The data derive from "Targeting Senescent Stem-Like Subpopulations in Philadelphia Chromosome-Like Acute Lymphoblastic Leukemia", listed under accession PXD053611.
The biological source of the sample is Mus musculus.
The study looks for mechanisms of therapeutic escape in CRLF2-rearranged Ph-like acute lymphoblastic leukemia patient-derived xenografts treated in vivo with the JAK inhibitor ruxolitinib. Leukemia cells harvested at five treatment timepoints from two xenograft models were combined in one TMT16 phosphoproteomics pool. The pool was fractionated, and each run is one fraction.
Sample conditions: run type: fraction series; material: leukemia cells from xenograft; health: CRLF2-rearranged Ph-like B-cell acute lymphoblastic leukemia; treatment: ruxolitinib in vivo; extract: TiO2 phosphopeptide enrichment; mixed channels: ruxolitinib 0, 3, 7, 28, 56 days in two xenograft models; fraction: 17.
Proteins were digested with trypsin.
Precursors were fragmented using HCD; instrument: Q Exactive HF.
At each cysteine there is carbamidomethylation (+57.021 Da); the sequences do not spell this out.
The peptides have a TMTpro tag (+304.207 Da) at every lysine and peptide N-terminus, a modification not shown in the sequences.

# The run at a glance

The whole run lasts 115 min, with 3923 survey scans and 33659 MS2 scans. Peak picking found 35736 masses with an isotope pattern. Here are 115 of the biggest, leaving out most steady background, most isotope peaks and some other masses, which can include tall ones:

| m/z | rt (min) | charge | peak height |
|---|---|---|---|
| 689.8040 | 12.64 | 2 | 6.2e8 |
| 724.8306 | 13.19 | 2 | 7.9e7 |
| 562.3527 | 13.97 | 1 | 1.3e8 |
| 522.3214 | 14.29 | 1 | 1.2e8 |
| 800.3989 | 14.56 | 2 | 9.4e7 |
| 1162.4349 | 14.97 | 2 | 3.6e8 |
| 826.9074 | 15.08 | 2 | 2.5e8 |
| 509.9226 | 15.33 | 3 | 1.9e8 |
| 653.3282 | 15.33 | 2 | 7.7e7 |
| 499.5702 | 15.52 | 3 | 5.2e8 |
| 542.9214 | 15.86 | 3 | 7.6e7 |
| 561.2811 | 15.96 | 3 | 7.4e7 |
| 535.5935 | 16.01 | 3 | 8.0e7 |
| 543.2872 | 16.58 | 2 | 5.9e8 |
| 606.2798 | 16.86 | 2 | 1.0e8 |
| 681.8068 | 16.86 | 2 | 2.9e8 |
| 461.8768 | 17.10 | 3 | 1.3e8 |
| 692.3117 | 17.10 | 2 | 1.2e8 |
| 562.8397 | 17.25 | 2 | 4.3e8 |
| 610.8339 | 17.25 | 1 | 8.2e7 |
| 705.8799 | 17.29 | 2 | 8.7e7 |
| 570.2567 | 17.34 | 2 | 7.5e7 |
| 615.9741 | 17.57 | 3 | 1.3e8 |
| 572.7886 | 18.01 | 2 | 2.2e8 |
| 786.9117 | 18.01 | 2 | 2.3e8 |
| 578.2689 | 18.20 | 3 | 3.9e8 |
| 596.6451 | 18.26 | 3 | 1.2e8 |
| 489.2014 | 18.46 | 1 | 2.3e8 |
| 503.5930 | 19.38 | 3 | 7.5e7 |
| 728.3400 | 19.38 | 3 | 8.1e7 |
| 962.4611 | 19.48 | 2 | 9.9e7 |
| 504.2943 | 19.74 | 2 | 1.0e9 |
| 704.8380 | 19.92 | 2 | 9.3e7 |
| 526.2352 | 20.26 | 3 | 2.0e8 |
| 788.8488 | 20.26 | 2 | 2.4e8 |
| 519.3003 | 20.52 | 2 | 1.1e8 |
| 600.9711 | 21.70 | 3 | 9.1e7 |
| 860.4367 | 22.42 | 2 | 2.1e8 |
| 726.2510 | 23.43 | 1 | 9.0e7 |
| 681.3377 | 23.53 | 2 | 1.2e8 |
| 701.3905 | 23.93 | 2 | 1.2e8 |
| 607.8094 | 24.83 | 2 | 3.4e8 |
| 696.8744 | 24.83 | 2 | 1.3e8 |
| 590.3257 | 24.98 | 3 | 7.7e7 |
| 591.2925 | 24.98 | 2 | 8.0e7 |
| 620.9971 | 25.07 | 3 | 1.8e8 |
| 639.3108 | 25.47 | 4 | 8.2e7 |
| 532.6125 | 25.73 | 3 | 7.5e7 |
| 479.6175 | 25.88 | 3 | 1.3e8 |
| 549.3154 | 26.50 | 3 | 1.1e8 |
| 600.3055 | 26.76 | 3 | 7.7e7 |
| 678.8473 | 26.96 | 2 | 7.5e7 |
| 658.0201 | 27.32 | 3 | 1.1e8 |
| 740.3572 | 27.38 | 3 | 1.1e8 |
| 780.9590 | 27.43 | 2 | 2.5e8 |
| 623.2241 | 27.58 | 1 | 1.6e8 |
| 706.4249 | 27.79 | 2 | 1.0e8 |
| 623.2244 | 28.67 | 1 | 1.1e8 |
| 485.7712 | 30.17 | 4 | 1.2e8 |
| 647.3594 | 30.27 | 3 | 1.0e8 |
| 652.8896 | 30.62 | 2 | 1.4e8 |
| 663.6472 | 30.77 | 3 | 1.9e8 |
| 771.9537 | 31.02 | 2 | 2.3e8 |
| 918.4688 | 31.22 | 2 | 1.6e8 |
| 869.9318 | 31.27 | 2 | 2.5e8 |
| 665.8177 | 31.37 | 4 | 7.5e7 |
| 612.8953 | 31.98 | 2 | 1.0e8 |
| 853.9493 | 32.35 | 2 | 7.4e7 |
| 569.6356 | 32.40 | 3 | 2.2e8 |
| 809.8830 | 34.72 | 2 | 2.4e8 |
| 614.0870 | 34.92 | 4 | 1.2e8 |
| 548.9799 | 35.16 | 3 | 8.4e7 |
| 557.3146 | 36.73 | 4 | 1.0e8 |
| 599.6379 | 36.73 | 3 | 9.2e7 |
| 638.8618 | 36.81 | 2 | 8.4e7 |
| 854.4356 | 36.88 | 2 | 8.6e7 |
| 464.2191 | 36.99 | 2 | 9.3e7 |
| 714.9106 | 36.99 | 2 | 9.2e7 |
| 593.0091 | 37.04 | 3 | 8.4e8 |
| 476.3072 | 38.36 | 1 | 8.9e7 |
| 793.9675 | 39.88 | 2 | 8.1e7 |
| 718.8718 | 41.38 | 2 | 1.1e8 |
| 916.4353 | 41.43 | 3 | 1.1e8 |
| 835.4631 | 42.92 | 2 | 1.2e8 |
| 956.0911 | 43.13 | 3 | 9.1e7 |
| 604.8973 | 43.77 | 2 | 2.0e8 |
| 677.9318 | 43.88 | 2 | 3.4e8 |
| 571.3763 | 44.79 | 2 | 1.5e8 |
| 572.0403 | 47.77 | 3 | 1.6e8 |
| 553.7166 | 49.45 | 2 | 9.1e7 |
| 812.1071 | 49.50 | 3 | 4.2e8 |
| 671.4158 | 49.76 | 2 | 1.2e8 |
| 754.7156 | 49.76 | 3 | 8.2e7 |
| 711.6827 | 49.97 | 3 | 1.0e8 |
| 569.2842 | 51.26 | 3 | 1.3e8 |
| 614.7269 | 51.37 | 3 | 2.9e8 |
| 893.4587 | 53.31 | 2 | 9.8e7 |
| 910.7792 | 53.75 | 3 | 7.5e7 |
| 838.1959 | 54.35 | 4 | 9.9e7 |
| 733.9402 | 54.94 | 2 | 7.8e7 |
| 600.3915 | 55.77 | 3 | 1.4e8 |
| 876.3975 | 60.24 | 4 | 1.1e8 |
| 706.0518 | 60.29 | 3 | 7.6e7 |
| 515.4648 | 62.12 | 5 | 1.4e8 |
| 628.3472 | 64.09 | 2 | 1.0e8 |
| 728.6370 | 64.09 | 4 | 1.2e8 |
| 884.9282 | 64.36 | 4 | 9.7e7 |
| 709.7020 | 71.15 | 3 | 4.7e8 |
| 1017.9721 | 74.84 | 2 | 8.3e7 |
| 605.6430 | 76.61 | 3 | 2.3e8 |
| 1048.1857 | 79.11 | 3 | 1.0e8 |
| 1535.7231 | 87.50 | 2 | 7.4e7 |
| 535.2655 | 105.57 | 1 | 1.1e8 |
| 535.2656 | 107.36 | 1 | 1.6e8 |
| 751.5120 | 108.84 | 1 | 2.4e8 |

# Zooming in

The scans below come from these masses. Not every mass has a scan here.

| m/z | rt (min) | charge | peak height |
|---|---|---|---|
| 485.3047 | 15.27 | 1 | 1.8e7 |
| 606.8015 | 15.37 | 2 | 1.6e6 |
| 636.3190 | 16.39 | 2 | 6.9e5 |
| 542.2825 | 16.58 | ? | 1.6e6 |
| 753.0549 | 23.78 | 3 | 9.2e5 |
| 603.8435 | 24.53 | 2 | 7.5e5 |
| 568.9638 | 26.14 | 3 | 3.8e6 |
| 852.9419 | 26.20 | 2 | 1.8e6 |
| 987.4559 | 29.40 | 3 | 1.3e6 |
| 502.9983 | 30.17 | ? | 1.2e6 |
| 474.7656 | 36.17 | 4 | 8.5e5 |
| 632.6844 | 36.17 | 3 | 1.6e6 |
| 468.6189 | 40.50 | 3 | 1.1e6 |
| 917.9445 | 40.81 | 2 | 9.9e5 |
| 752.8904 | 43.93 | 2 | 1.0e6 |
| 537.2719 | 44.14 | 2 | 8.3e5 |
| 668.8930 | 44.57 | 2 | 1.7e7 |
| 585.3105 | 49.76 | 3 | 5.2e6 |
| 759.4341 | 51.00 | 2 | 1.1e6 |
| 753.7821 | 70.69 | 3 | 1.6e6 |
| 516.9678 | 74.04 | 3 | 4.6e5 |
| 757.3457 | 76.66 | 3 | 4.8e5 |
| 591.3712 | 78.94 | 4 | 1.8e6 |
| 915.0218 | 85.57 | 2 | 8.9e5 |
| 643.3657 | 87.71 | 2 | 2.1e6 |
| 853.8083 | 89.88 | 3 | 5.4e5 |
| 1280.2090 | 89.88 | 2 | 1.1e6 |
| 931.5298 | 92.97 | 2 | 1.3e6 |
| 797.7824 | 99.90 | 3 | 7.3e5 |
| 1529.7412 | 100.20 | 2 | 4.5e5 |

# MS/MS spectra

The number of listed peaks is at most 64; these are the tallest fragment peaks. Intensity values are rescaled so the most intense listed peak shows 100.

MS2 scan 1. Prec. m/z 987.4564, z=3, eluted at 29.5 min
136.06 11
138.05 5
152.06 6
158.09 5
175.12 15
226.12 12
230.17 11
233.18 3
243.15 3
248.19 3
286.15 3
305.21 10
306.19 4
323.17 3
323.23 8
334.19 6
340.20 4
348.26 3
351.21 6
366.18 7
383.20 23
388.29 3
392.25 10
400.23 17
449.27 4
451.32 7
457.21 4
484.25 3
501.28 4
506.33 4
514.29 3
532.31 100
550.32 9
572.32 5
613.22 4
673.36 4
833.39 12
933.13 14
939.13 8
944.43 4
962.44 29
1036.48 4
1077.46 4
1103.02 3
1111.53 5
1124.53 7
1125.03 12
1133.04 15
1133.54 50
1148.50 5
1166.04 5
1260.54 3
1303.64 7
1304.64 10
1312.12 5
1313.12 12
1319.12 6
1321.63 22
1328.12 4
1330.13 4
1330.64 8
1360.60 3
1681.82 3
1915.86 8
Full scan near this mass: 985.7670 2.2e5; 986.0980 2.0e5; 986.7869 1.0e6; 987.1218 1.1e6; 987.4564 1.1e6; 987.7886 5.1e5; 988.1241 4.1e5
Ion assignments:
y1-NH3: 158.09
y1: 175.12
internal-PQ: 226.12
y2-NH3: 286.15
cleaved tag: 305.21
internal-PPR: 351.21
y3-NH3: 383.20
b1: 392.25
y3: 400.23
b2: 449.27
y4-NH3: 484.25
y4: 501.28
b3-H2O: 532.31
b3: 550.32
y5: 572.32
y6: 673.36
y7: 833.39
y8-H2O: 944.43
y8: 962.44
y9: 1077.46
y10: 1148.50
b10-NH3: 1303.64
b10-NH3 iso1: 1304.64
Suggested sequence: SGTPPRPGS[Phospho]VTNM[Oxidation]QADECTATPQR with an M+2 precursor
P(correct): 35%
Runners-up: SGTPPRP[Oxidation]GS[Phospho]VTNMQADECTATPQR with an M+2 precursor 25%; SGTPPRPGSVT[Phospho]NM[Oxidation]QADECTATPQR with an M+2 precursor 20%; SGT[Phospho]PPRPGSVTNM[Oxidation]QADECTATPQR with an M+2 precursor 15%
Same sequence; the site is what is uncertain.

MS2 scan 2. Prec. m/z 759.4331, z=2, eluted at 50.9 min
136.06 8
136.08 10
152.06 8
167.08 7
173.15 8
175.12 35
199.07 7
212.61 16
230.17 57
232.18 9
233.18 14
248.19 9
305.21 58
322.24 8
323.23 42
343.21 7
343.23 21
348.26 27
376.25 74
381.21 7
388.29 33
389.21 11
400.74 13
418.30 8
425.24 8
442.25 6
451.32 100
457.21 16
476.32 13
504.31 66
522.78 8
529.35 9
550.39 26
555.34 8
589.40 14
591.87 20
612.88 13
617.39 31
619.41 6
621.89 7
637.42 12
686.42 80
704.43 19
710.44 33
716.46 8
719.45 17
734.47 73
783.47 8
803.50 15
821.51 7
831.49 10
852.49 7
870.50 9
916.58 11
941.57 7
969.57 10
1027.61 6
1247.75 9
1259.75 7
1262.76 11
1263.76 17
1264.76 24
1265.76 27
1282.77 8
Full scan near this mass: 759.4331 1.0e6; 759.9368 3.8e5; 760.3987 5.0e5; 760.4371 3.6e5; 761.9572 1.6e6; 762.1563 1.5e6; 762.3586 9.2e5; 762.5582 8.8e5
Ion assignments:
cleaved tag: 305.21
a1: 348.26
b1: 376.25
y1: 451.32
a2: 476.32
b2: 504.31
y2: 550.39
a3: 589.40
b3: 617.39
y3-H2O: 619.41
y3: 637.42
b4-H3PO4: 686.42
parent-H3PO4 2+: 710.44
y4-H2O: 716.46
y4: 734.47
b5-H3PO4: 783.47
y5-H3PO4: 803.50
b6-H3PO4: 870.50
y6-H3PO4: 916.58
b7-H3PO4: 969.57
Suggested sequence: AQLS[Phospho]PSVK
P(correct): 98%

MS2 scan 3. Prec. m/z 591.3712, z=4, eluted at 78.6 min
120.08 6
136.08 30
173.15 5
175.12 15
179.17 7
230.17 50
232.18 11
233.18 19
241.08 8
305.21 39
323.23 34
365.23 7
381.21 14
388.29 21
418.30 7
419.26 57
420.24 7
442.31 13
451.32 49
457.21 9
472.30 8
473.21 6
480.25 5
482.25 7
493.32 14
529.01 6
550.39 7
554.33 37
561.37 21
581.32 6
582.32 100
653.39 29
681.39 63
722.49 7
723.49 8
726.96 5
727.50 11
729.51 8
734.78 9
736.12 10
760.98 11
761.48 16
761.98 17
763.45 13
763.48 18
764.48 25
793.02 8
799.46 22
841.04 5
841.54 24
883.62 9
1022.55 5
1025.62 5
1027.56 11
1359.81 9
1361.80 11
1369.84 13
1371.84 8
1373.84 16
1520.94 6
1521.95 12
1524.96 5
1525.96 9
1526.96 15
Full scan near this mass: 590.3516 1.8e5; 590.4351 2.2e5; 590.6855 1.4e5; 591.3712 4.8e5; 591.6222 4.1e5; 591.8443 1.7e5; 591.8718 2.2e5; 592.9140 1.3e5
Ion assignments:
Y immonium: 136.08
cleaved tag: 305.21
b1: 419.26
y2 2+: 442.31
y1: 451.32
y6 3+: 529.01
a2: 554.33
y7 3+: 561.37
b2: 582.32
a3: 653.39
b3: 681.39
y6 2+: 793.02
internal-PPKGD: 799.46
y7 2+: 841.54
y2: 883.62
Suggested sequence: NYVPPKGDKK
P(correct): 99%

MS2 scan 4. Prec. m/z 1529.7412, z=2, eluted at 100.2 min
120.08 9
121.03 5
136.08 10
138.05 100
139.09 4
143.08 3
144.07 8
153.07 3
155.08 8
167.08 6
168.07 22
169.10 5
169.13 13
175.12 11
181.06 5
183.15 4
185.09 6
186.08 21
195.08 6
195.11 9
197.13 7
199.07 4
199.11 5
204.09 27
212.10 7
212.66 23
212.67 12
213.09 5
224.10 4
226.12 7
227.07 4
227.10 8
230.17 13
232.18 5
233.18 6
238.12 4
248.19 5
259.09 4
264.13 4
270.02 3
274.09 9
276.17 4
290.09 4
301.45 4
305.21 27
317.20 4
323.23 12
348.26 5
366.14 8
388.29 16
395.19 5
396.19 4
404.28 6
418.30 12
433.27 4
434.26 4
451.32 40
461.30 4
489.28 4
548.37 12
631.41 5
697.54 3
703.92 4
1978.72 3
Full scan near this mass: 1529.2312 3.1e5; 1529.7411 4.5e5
Ion assignments: nothing assigned
Suggested sequence: unidentified

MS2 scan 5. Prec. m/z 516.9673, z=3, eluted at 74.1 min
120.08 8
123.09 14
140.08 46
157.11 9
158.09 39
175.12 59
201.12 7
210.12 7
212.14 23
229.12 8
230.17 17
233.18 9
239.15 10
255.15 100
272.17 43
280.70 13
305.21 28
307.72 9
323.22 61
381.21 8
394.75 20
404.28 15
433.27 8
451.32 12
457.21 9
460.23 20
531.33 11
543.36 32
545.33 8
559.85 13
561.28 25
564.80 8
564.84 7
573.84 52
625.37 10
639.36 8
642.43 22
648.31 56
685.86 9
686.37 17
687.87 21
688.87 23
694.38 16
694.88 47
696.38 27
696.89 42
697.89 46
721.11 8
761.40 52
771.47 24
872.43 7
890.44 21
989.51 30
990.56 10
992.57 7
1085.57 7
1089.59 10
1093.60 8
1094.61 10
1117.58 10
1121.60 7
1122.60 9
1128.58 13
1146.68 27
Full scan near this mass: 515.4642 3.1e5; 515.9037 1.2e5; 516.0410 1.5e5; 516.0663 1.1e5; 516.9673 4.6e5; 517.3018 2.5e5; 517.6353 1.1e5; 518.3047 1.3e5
Ion assignments:
y1-H2O: 157.11
y1-NH3: 158.09
y1: 175.12
internal-LS: 201.12
internal-VE: 229.12
y2-NH3: 255.15
y2: 272.17
b2 2+: 280.70
cleaved tag: 305.21
b4 2+: 394.75
b1: 404.28
y4: 460.23
b2-NH3: 543.36
b7 2+: 545.33
y5: 561.28
y10-NH3 2+: 564.80
b8-H2O 2+: 564.84
b8 2+: 573.84
b9 2+: 639.36
b3-NH3: 642.43
y6: 648.31
y7: 761.40
b4-NH3: 771.47
y8-H2O: 872.43
y8: 890.44
y9: 989.51
y10-NH3: 1128.58
b8: 1146.68
Suggested sequence: VRVELSTGMPR
P(correct): 99%

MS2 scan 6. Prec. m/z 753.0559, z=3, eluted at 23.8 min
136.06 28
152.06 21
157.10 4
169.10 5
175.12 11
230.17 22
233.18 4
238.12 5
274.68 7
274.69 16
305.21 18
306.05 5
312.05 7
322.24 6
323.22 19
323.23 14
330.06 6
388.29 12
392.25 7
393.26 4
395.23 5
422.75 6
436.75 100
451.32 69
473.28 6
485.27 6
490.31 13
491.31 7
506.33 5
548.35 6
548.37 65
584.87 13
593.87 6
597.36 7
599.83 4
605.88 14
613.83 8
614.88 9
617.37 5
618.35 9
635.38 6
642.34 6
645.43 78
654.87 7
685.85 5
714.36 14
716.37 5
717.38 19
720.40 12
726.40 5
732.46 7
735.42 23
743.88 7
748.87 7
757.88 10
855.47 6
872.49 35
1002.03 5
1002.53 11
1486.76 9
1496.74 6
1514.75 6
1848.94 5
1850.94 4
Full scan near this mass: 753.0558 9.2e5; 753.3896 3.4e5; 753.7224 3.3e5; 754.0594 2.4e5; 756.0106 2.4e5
Ion assignments:
internal-PA: 169.10
b2 2+: 274.68
y2 2+: 274.69
cleaved tag: 305.21
y3 2+: 323.22
b1: 392.25
b5 2+: 395.23
b6-H3PO4 2+: 436.75
y1: 451.32
b7-H3PO4 2+: 485.27
b2: 548.35
y2: 548.37
b10-H3PO4 2+: 613.83
b3-H2O: 617.37
b3-NH3: 618.35
b3: 635.38
b11-H3PO4 2+: 642.34
y3: 645.43
b12-H3PO4 2+: 685.85
b13-H3PO4 2+: 714.36
parent-H3PO4 3+: 720.40
y4: 732.46
b14-H3PO4 2+: 757.88
b6-H3PO4: 872.49
b14-H3PO4: 1514.75
Suggested sequence: SRSPGT[Phospho]PAGEGSGSPPK
P(correct): 95%

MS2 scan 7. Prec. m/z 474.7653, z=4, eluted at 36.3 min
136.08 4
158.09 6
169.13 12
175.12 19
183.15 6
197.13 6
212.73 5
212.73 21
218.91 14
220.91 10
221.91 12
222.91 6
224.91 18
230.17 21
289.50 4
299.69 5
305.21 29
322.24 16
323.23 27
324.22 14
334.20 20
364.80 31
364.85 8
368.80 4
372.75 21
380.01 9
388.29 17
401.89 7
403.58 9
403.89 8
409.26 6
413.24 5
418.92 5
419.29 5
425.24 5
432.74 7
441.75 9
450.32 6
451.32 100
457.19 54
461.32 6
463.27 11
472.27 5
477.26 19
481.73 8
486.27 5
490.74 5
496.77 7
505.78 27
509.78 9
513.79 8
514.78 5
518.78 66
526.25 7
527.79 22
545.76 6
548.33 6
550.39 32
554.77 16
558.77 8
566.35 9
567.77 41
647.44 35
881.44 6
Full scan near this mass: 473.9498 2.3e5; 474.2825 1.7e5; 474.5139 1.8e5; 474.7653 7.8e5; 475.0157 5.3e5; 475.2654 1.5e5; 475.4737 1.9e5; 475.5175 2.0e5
Ion assignments:
b2 2+: 299.69
cleaved tag: 305.21
y3 2+: 324.22
b3-H3PO4 2+: 334.20
y4 2+: 372.75
b5-H3PO4 2+: 413.24
b6-H3PO4 2+: 441.75
y1: 451.32
b1: 461.32
b7-H3PO4 2+: 477.26
b6-H2O 2+: 481.73
b6 2+: 490.74
b7 2+: 526.25
b8-H3PO4 2+: 527.79
y2: 550.39
b8-H2O 2+: 567.77
y3: 647.44
Suggested sequence: RHS[Phospho]GTGATPPVK
P(correct): 95%
Runners-up: RHSGT[Phospho]GATPPVK 5%
Same sequence; the site is what is uncertain.

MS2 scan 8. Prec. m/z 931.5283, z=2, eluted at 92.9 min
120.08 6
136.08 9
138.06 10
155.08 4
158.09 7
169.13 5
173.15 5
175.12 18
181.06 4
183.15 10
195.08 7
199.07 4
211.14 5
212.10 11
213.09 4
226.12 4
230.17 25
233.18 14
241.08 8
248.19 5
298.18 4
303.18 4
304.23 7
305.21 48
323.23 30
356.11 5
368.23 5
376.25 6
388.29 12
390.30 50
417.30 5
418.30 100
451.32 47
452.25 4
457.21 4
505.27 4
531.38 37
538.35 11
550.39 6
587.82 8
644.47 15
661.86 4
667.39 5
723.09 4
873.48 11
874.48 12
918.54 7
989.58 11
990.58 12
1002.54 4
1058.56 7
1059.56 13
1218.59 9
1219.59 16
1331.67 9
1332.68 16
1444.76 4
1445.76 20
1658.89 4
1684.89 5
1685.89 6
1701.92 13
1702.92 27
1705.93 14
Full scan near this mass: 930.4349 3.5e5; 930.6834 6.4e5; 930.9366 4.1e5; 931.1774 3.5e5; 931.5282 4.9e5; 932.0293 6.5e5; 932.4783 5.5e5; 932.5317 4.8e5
Ion assignments:
y1-NH3: 158.09
y1: 175.12
internal-GAP: 226.12
internal-PLS: 298.18
y2: 303.18
cleaved tag: 305.21
a1: 390.30
b1: 418.30
y4: 505.27
b2: 531.38
b3: 644.47
y8: 873.48
y8 iso1: 874.48
b6: 918.54
b7: 989.58
b7 iso1: 990.58
y11: 1058.56
y12: 1218.59
y13: 1331.67
y14: 1444.76
Suggested sequence: LLLCGGAPLSATTQR
P(correct): 99%

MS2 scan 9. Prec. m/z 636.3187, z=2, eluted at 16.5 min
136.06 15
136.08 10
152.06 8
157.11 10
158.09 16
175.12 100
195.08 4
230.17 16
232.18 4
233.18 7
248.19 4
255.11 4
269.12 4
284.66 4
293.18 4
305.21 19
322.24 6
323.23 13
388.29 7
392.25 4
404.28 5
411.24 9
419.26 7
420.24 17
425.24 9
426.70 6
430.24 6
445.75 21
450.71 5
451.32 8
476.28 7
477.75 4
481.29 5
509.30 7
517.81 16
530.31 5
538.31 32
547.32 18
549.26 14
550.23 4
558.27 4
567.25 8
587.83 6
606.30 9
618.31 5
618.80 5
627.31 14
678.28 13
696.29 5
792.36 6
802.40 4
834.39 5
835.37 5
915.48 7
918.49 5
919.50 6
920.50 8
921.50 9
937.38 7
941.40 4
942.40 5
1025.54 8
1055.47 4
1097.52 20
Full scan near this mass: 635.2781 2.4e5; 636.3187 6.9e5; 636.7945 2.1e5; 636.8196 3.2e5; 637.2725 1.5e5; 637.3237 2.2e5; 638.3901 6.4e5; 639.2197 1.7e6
Ion assignments:
Y immonium: 136.08
y1-H2O: 157.11
y1-NH3: 158.09
y1: 175.12
cleaved tag: 305.21
a1: 392.25
b1: 420.24
y6 2+: 426.70
b6 2+: 549.26
y4-NH3: 550.23
y4: 567.25
parent-H2O 2+: 627.31
y5-H2O: 678.28
y5: 696.29
b4-NH3: 802.40
y6-H2O: 834.39
y6-NH3: 835.37
b6: 1097.52
Suggested sequence: DRENYDR
P(correct): 65%
Runners-up: anything else 35%

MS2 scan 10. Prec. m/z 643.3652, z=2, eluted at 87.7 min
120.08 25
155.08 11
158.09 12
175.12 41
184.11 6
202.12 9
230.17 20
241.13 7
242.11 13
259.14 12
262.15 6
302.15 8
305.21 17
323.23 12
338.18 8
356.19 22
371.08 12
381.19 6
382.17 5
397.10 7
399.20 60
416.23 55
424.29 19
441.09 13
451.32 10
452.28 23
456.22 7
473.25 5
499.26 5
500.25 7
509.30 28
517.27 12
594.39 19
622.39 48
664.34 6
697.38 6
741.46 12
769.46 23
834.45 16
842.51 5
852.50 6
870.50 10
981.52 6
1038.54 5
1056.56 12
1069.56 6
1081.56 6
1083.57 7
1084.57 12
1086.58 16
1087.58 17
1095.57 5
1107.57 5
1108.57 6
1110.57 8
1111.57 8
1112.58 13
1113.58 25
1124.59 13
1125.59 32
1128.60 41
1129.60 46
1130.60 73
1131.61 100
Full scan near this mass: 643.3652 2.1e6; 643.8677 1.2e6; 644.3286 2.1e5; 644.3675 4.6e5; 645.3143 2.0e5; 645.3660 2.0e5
Ion assignments:
F immonium: 120.08
y1-NH3: 158.09
y1: 175.12
internal-PGS: 242.11
y5 2+: 259.14
y2: 262.15
y3-NH3: 302.15
cleaved tag: 305.21
y4-NH3: 399.20
y4: 416.23
a1: 424.29
b1: 452.28
y5-H2O: 499.26
y5-NH3: 500.25
b2: 509.30
y5: 517.27
a3: 594.39
b3: 622.39
y6: 664.34
a4: 741.46
b4: 769.46
y8: 834.45
a5: 842.51
b5-H2O: 852.50
b5: 870.50
Suggested sequence: FGLFTPGSR
P(correct): 99%

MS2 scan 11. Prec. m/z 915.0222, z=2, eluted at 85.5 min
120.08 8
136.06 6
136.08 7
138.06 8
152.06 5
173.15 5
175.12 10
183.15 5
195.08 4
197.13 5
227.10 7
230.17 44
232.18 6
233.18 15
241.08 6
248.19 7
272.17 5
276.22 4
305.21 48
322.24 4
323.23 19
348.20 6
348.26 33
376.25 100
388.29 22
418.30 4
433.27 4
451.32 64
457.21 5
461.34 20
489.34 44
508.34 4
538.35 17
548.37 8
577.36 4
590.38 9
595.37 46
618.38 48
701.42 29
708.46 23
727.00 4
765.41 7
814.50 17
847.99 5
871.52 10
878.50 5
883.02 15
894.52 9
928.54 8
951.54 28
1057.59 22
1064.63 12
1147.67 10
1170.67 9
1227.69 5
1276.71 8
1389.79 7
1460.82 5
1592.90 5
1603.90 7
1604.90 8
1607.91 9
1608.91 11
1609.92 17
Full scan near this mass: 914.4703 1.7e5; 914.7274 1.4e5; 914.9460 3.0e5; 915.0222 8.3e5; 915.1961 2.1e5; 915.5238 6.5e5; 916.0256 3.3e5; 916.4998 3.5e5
Ion assignments:
cleaved tag: 305.21
a1: 348.26
b1: 376.25
y1: 451.32
a2: 461.34
b2: 489.34
y2: 538.35
y3-H2O: 577.36
a3: 590.38
y3: 595.37
b3: 618.38
b4-CH4SO: 701.42
y4: 708.46
b4: 765.41
b5-CH4SO: 814.50
b6-CH4SO: 871.52
b5: 878.50
parent-CH4SO 2+: 883.02
y6: 894.52
b7-CH4SO: 928.54
y7: 951.54
b8-CH4SO: 1057.59
y8: 1064.63
y9-CH4SO: 1147.67
b9-CH4SO: 1170.67
b10-CH4SO: 1227.69
y10-CH4SO: 1276.71
y11-CH4SO: 1389.79
Suggested sequence: AIEM[Oxidation]LGGELGSK
P(correct): 99%

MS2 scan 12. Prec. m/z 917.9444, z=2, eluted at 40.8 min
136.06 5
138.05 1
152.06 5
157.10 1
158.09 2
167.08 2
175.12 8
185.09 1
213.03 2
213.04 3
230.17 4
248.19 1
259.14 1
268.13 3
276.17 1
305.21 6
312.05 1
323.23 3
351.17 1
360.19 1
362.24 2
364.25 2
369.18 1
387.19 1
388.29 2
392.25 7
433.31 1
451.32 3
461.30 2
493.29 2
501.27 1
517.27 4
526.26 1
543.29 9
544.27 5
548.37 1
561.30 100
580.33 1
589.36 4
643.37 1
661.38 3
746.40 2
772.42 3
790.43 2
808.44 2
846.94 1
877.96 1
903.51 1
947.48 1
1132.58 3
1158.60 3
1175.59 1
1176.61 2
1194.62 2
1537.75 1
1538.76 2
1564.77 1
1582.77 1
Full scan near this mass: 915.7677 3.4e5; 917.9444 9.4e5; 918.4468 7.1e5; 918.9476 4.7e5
Ion assignments:
internal-PS-CO: 157.10
y1-NH3: 158.09
internal-PS-H2O: 167.08
y1: 175.12
internal-PS: 185.09
y2-NH3: 259.14
y2: 276.17
cleaved tag: 305.21
y3-NH3: 360.19
a1: 364.25
internal-LTGD: 387.19
b1: 392.25
b2: 493.29
y5-H2O: 543.29
y5-NH3: 544.27
y5: 561.30
b4-H3PO4: 661.38
b5-H3PO4: 790.43
b6-H3PO4: 903.51
y9: 947.48
y11: 1175.59
b9-H3PO4: 1176.61
Suggested sequence: STS[Phospho]VELTGDPSTTR
P(correct): 95%

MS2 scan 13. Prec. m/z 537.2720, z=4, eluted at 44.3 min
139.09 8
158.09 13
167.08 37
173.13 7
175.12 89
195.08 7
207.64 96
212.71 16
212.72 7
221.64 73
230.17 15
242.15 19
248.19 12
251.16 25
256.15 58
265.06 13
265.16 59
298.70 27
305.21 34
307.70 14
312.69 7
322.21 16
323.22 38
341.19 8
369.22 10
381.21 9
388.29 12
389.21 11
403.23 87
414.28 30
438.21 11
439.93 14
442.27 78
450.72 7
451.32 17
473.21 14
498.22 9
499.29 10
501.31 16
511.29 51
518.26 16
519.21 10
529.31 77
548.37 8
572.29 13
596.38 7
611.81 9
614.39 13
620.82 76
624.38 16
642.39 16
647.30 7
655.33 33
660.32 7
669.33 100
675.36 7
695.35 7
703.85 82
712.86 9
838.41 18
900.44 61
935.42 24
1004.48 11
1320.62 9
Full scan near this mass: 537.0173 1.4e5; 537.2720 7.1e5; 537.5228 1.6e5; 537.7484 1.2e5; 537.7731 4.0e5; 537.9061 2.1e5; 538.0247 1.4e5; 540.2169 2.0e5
Ion assignments:
y1-NH3: 158.09
y1: 175.12
b1 2+: 221.64
b2-H2O 2+: 256.15
internal-PS[Phospho]: 265.06
b2 2+: 265.16
cleaved tag: 305.21
b3-H2O 2+: 312.69
internal-PSR: 341.19
y3: 403.23
a1: 414.28
b1: 442.27
y8 2+: 450.72
internal-PGVED: 498.22
a2: 501.31
b2-H2O: 511.29
y4: 518.26
b2: 529.31
y10 2+: 572.29
y11-H2O 2+: 611.81
a3: 614.39
y11 2+: 620.82
b3-H2O: 624.38
b3: 642.39
y5: 647.30
y12-H3PO4 2+: 655.33
y13-H3PO4 2+: 703.85
y8: 900.44
Suggested sequence: HSLPS[Phospho]PSRPGVEDVER
P(correct): 98%

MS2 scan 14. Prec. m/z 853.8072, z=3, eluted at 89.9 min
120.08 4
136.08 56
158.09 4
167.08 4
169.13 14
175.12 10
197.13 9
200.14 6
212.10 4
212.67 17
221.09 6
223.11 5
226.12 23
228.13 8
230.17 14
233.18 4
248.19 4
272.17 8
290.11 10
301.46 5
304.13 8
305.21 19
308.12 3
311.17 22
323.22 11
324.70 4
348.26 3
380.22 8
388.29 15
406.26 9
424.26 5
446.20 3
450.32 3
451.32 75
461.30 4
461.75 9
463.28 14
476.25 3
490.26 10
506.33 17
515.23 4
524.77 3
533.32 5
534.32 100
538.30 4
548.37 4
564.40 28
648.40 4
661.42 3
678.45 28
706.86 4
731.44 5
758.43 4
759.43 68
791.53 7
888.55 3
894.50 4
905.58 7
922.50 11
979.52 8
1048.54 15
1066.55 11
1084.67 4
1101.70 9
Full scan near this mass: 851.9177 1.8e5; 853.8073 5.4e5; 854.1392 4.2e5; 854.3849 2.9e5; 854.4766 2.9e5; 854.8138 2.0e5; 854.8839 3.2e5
Ion assignments:
Y immonium: 136.08
internal-PV-CO: 169.13
internal-PV: 197.13
internal-NL-CO: 200.14
internal-YG: 221.09
internal-PQ: 226.12
internal-NL: 228.13
internal-YGS-H2O: 290.11
cleaved tag: 305.21
internal-YGS: 308.12
internal-PVN: 311.17
b1: 406.26
internal-PVNL: 424.26
internal-PQYG: 446.20
y1: 451.32
b2: 463.28
a3: 506.33
b3: 534.32
internal-PVNLN: 538.30
y2: 564.40
y3-NH3: 661.42
y3: 678.45
a5: 731.44
b5: 759.43
y4: 791.53
y5-NH3: 888.55
a6: 894.50
y5: 905.58
b6: 922.50
b7: 979.52
b8-H2O: 1048.54
b8: 1066.55
y7-NH3: 1084.67
y7: 1101.70
Suggested sequence: TGAPQYGSYGTAPVNLNIK
P(correct): 99%

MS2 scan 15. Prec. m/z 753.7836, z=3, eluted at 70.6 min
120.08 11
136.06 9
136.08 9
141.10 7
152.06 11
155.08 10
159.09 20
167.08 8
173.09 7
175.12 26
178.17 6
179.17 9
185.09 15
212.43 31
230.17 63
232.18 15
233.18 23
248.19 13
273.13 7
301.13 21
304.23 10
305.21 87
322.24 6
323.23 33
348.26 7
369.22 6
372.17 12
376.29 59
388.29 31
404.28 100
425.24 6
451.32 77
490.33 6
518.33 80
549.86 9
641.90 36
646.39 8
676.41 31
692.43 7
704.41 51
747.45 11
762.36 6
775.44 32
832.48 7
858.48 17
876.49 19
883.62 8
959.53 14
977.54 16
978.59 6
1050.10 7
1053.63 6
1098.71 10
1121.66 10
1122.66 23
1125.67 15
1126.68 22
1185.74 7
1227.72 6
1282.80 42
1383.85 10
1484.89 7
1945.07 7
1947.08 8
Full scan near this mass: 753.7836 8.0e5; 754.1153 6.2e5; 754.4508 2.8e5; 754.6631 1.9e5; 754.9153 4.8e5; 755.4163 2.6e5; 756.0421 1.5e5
Ion assignments:
internal-AT-H2O: 155.08
W immonium: 159.09
internal-PS-H2O: 167.08
internal-AT: 173.09
internal-PS: 185.09
internal-NW-CO: 273.13
internal-NW: 301.13
cleaved tag: 305.21
internal-NWA: 372.17
a1: 376.29
b1: 404.28
y1: 451.32
a2: 490.33
b2: 518.33
y4 2+: 549.86
y6 2+: 641.90
a3: 676.41
y7 2+: 692.43
b3: 704.41
a4: 747.45
b4: 775.44
internal-PSSQK: 832.48
b5-H2O: 858.48
b5: 876.49
y2: 883.62
b6-H2O: 959.53
b6: 977.54
y4: 1098.71
y5: 1185.74
y6: 1282.80
y7: 1383.85
y8: 1484.89
Suggested sequence: VNWATTPSSQKK
P(correct): 99%

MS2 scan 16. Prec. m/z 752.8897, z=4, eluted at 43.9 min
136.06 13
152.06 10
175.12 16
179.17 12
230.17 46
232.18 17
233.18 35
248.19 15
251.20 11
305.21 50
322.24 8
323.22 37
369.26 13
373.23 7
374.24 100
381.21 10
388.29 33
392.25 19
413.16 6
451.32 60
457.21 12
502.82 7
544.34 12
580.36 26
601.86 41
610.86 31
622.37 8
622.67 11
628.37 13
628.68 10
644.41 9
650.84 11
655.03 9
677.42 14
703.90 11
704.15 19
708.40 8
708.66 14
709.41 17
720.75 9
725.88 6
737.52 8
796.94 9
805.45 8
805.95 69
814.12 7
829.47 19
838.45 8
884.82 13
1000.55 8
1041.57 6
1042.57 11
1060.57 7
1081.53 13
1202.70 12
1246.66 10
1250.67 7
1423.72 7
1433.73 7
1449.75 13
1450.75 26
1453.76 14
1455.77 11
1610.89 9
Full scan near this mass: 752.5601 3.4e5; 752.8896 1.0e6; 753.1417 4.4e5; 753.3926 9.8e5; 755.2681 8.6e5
Ion assignments:
cleaved tag: 305.21
y1: 451.32
b4-H3PO4 2+: 502.82
y2: 580.36
internal-PKN: 644.41
b6-H3PO4 2+: 650.84
y3: 709.41
y8-H2O 2+: 796.94
y8 2+: 805.95
y4: 838.45
y6: 1081.53
y8: 1610.89
Suggested sequence: S[Phospho]PTKT[Phospho]DPKNEEEEK
P(correct): 55%
Runners-up: SPT[Phospho]KT[Phospho]DPKNEEEEK 35%; S[Phospho]PT[Phospho]KTDPKNEEEEK 5%
Same sequence; the site is what is uncertain.

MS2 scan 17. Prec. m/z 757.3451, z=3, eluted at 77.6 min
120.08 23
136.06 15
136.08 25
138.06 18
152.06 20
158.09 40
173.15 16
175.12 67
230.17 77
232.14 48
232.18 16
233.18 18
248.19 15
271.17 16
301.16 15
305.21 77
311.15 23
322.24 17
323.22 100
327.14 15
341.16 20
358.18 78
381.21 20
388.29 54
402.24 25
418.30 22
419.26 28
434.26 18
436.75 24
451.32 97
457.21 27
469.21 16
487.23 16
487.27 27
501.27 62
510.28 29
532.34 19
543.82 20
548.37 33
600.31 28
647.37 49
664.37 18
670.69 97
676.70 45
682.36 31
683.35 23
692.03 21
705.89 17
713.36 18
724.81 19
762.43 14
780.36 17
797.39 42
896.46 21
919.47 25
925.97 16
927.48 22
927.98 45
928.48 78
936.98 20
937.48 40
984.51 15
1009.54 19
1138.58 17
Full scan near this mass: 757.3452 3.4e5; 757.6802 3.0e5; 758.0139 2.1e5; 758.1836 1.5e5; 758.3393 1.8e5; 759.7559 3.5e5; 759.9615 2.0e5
Ion assignments:
y1-NH3: 158.09
y1: 175.12
y2: 232.14
y3-H3PO4: 301.16
cleaved tag: 305.21
y4-H3PO4: 358.18
b4 2+: 402.24
b1: 419.26
b5-H3PO4 2+: 436.75
y5-H3PO4: 487.23
b6-H3PO4 2+: 501.27
b2: 532.34
y6-H3PO4: 600.31
b3: 647.37
b9-H3PO4 2+: 664.37
b9 2+: 713.36
Suggested sequence: NIDRS[Phospho]EIVNM[Oxidation]LEGS[Phospho]GR
P(correct): 99%

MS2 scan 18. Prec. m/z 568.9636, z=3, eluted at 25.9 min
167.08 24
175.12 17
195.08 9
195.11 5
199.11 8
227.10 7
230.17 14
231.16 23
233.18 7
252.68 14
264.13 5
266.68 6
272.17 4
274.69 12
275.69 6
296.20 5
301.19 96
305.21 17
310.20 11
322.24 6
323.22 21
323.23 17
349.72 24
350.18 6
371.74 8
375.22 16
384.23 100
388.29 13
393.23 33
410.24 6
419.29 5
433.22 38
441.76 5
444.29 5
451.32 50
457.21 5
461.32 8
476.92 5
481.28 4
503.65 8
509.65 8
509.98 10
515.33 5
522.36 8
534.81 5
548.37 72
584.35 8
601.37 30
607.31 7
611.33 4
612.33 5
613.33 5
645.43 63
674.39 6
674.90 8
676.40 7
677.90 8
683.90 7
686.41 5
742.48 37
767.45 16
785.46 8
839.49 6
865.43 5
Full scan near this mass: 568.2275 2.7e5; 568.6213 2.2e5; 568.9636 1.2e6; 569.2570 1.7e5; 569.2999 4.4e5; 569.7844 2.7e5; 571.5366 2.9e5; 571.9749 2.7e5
Ion assignments:
internal-PP: 195.11
b1 2+: 231.16
b2 2+: 266.68
y2 2+: 274.69
b3-H3PO4 2+: 301.19
cleaved tag: 305.21
y3 2+: 323.22
b4-H3PO4 2+: 349.72
b3 2+: 350.18
y4 2+: 371.74
b5-H3PO4 2+: 433.22
y1: 451.32
b1: 461.32
b2-NH3: 515.33
y2: 548.37
b3-H3PO4: 601.37
y3: 645.43
y4: 742.48
b5-H3PO4: 865.43
Suggested sequence: RAS[Phospho]PS[Phospho]PPPK
P(correct): 99%

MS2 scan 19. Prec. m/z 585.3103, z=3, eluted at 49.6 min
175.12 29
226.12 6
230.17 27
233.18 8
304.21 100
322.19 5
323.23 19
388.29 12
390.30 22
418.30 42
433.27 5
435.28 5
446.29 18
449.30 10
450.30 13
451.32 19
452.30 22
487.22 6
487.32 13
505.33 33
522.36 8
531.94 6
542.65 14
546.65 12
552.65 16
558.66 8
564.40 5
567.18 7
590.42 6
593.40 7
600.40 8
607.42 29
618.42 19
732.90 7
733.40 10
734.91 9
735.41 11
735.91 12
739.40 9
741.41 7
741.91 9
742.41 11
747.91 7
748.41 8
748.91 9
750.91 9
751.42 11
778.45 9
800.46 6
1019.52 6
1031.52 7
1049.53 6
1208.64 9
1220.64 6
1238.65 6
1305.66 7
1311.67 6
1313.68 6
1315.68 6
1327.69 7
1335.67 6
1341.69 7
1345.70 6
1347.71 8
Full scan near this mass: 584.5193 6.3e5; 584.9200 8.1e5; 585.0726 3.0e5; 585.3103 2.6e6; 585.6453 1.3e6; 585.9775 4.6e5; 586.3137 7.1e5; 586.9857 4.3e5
Ion assignments:
y1: 175.12
y2 2+: 304.21
a1: 390.30
b1: 418.30
b2-H2O: 487.32
b2: 505.33
parent-H3PO4 3+: 552.65
a3: 590.42
b3-H2O: 600.40
y2: 607.42
b3: 618.42
b4: 778.45
b7-H3PO4: 1049.53
y8-H3PO4: 1238.65
Suggested sequence: ISICSS[Phospho]DKR
P(correct): 60%
Runners-up: ISICS[Phospho]SDKR 35%
Same sequence; the site is what is uncertain.

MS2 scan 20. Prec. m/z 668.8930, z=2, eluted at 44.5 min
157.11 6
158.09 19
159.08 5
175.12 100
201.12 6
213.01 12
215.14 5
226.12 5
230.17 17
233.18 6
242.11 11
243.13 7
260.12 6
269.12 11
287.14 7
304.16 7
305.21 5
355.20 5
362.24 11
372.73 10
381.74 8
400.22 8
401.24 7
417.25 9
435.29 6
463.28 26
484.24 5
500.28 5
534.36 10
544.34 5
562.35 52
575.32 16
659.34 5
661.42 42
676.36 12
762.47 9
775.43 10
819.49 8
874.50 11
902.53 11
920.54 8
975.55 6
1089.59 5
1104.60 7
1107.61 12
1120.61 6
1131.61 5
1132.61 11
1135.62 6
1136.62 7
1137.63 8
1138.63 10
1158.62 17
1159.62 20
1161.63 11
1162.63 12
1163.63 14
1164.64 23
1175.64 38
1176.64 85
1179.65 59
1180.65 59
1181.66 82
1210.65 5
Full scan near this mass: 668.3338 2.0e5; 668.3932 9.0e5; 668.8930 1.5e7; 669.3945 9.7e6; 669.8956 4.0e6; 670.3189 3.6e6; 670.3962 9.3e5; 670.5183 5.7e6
Ion assignments:
y1-H2O: 157.11
y1-NH3: 158.09
y1: 175.12
internal-TGT-H2O: 242.11
internal-TGT: 260.12
y2-NH3: 287.14
y2: 304.16
cleaved tag: 305.21
b1: 362.24
y3-NH3: 400.22
internal-TVVT: 401.24
y3: 417.25
a2: 435.29
b2: 463.28
y4-H2O: 500.28
a3: 534.36
b3-H2O: 544.34
b3: 562.35
y5: 575.32
y6-NH3: 659.34
b4: 661.42
y6: 676.36
b5: 762.47
y7: 775.43
b6: 819.49
y8: 874.50
b7-H2O: 902.53
b7: 920.54
y9: 975.55
Suggested sequence: GTVVTGTLER
P(correct): 99%

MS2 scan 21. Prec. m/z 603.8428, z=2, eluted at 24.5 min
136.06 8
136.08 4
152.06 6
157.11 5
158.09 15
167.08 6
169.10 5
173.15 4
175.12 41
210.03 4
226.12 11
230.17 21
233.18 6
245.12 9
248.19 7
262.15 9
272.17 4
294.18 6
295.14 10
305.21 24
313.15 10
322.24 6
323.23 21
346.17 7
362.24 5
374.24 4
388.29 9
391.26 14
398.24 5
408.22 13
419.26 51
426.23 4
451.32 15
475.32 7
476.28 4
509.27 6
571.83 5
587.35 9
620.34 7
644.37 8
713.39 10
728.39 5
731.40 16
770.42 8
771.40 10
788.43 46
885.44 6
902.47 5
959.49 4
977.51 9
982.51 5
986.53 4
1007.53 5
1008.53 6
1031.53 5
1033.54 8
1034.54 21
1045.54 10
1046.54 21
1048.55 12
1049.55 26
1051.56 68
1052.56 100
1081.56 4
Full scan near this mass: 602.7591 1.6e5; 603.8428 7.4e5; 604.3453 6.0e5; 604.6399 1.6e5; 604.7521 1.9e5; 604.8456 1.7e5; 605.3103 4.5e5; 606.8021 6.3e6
Ion assignments:
y1-H2O: 157.11
y1-NH3: 158.09
y1: 175.12
internal-PAG: 226.12
y2-NH3: 245.12
y2: 262.15
cleaved tag: 305.21
internal-PAGS: 313.15
y3-NH3: 346.17
a1: 391.26
b1: 419.26
internal-PAGSI: 426.23
y4: 476.28
b3: 587.35
y6: 620.34
b4: 644.37
b5-H2O: 713.39
b5: 731.40
y8-H2O: 770.42
y8-NH3: 771.40
y8: 788.43
Suggested sequence: NPAGSITSR
P(correct): 99%

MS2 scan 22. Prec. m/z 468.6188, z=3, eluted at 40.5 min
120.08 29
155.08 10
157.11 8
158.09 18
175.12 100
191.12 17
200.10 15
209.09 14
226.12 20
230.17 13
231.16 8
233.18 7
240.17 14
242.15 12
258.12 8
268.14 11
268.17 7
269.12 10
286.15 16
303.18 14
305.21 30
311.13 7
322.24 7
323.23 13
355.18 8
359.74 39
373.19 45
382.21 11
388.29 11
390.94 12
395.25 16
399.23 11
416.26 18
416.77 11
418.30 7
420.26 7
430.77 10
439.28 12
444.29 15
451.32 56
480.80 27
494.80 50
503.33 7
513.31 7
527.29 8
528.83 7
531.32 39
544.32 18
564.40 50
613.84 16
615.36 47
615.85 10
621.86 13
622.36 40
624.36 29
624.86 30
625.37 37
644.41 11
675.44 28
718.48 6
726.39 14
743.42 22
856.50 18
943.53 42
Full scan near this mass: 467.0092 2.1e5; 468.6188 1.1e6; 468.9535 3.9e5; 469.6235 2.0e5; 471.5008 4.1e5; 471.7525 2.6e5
Ion assignments:
y1-H2O: 157.11
y1-NH3: 158.09
y1: 175.12
b1 2+: 231.16
y2-NH3: 286.15
y2: 303.18
cleaved tag: 305.21
b4 2+: 395.25
y3-NH3: 399.23
y3: 416.26
b5 2+: 430.77
b6 2+: 494.80
y4-NH3: 527.29
b2-NH3: 531.32
y4: 544.32
y5: 615.36
b3-NH3: 644.41
y6-NH3: 726.39
y6: 743.42
y7: 856.50
y8: 943.53
Suggested sequence: RSLQAQLQR
P(correct): 99%

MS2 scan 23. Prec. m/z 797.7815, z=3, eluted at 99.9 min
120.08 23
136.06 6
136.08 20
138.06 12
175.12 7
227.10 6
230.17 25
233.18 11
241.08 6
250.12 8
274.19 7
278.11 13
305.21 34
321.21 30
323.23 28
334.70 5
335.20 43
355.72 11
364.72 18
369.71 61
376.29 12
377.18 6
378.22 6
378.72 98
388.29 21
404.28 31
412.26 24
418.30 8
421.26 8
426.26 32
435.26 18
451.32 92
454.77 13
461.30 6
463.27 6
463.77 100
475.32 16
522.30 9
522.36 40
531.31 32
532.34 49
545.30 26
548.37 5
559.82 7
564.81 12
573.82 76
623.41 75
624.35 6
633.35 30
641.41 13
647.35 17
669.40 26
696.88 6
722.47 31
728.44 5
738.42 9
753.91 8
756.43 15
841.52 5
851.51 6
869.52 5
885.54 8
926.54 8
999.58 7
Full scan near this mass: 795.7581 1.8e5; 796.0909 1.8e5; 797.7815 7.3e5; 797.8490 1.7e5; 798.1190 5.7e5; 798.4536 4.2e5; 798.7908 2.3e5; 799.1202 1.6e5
Ion assignments:
F immonium: 120.08
Y immonium: 136.08
internal-NY-CO: 250.12
internal-NY: 278.11
cleaved tag: 305.21
b4 2+: 335.20
b5-H2O 2+: 369.71
a1: 376.29
internal-VNY: 377.18
b5 2+: 378.72
b1: 404.28
b6-H2O 2+: 426.26
b6 2+: 435.26
y1: 451.32
b7-H2O 2+: 454.77
b7 2+: 463.77
b2: 475.32
y2: 522.36
b3: 532.34
b8 2+: 545.30
b9-H2O 2+: 564.81
b9 2+: 573.82
y3: 623.41
a4: 641.41
b10 2+: 647.35
b4: 669.40
b11 2+: 696.88
y4: 722.47
a5: 728.44
b5-H2O: 738.42
b12 2+: 753.91
b5: 756.43
a6: 841.52
b6-H2O: 851.51
b6: 869.52
y5: 885.54
b7: 926.54
y6: 999.58
Suggested sequence: VAGHSLGYGFVNYVTAK
P(correct): 99%

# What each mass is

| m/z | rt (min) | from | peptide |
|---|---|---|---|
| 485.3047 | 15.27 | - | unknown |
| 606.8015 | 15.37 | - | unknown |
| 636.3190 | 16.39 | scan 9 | DRENYDR (uncertain) |
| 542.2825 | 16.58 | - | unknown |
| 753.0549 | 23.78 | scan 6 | SRSPGT[Phospho]PAGEGSGSPPK |
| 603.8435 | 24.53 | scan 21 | NPAGSITSR |
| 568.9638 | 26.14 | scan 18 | RAS[Phospho]PS[Phospho]PPPK |
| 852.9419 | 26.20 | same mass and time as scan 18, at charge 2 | RAS[Phospho]PS[Phospho]PPPK |
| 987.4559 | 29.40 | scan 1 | SGTPPRPGS[Phospho]VTNM[Oxidation]QADECTATPQR with an M+2 precursor (site uncertain) |
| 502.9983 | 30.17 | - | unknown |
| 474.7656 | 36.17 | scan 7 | RHS[Phospho]GTGATPPVK (site uncertain) |
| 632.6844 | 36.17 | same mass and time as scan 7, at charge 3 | RHS[Phospho]GTGATPPVK (site uncertain) |
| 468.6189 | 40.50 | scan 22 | RSLQAQLQR |
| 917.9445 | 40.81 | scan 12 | STS[Phospho]VELTGDPSTTR |
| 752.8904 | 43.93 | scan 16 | S[Phospho]PTKT[Phospho]DPKNEEEEK (site uncertain) |
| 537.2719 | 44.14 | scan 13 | HSLPS[Phospho]PSRPGVEDVER |
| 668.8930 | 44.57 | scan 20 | GTVVTGTLER |
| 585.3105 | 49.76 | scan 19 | ISICSS[Phospho]DKR (site uncertain) |
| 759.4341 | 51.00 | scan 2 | AQLS[Phospho]PSVK |
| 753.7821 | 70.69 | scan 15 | VNWATTPSSQKK |
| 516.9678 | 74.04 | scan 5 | VRVELSTGMPR |
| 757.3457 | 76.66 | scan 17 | NIDRS[Phospho]EIVNM[Oxidation]LEGS[Phospho]GR |
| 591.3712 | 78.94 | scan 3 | NYVPPKGDKK |
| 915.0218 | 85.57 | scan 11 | AIEM[Oxidation]LGGELGSK |
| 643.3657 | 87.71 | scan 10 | FGLFTPGSR |
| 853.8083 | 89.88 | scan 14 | TGAPQYGSYGTAPVNLNIK |
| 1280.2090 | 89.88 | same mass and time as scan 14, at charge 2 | TGAPQYGSYGTAPVNLNIK |
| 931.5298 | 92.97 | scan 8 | LLLCGGAPLSATTQR |
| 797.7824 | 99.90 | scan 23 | VAGHSLGYGFVNYVTAK |
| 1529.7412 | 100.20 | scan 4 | unknown |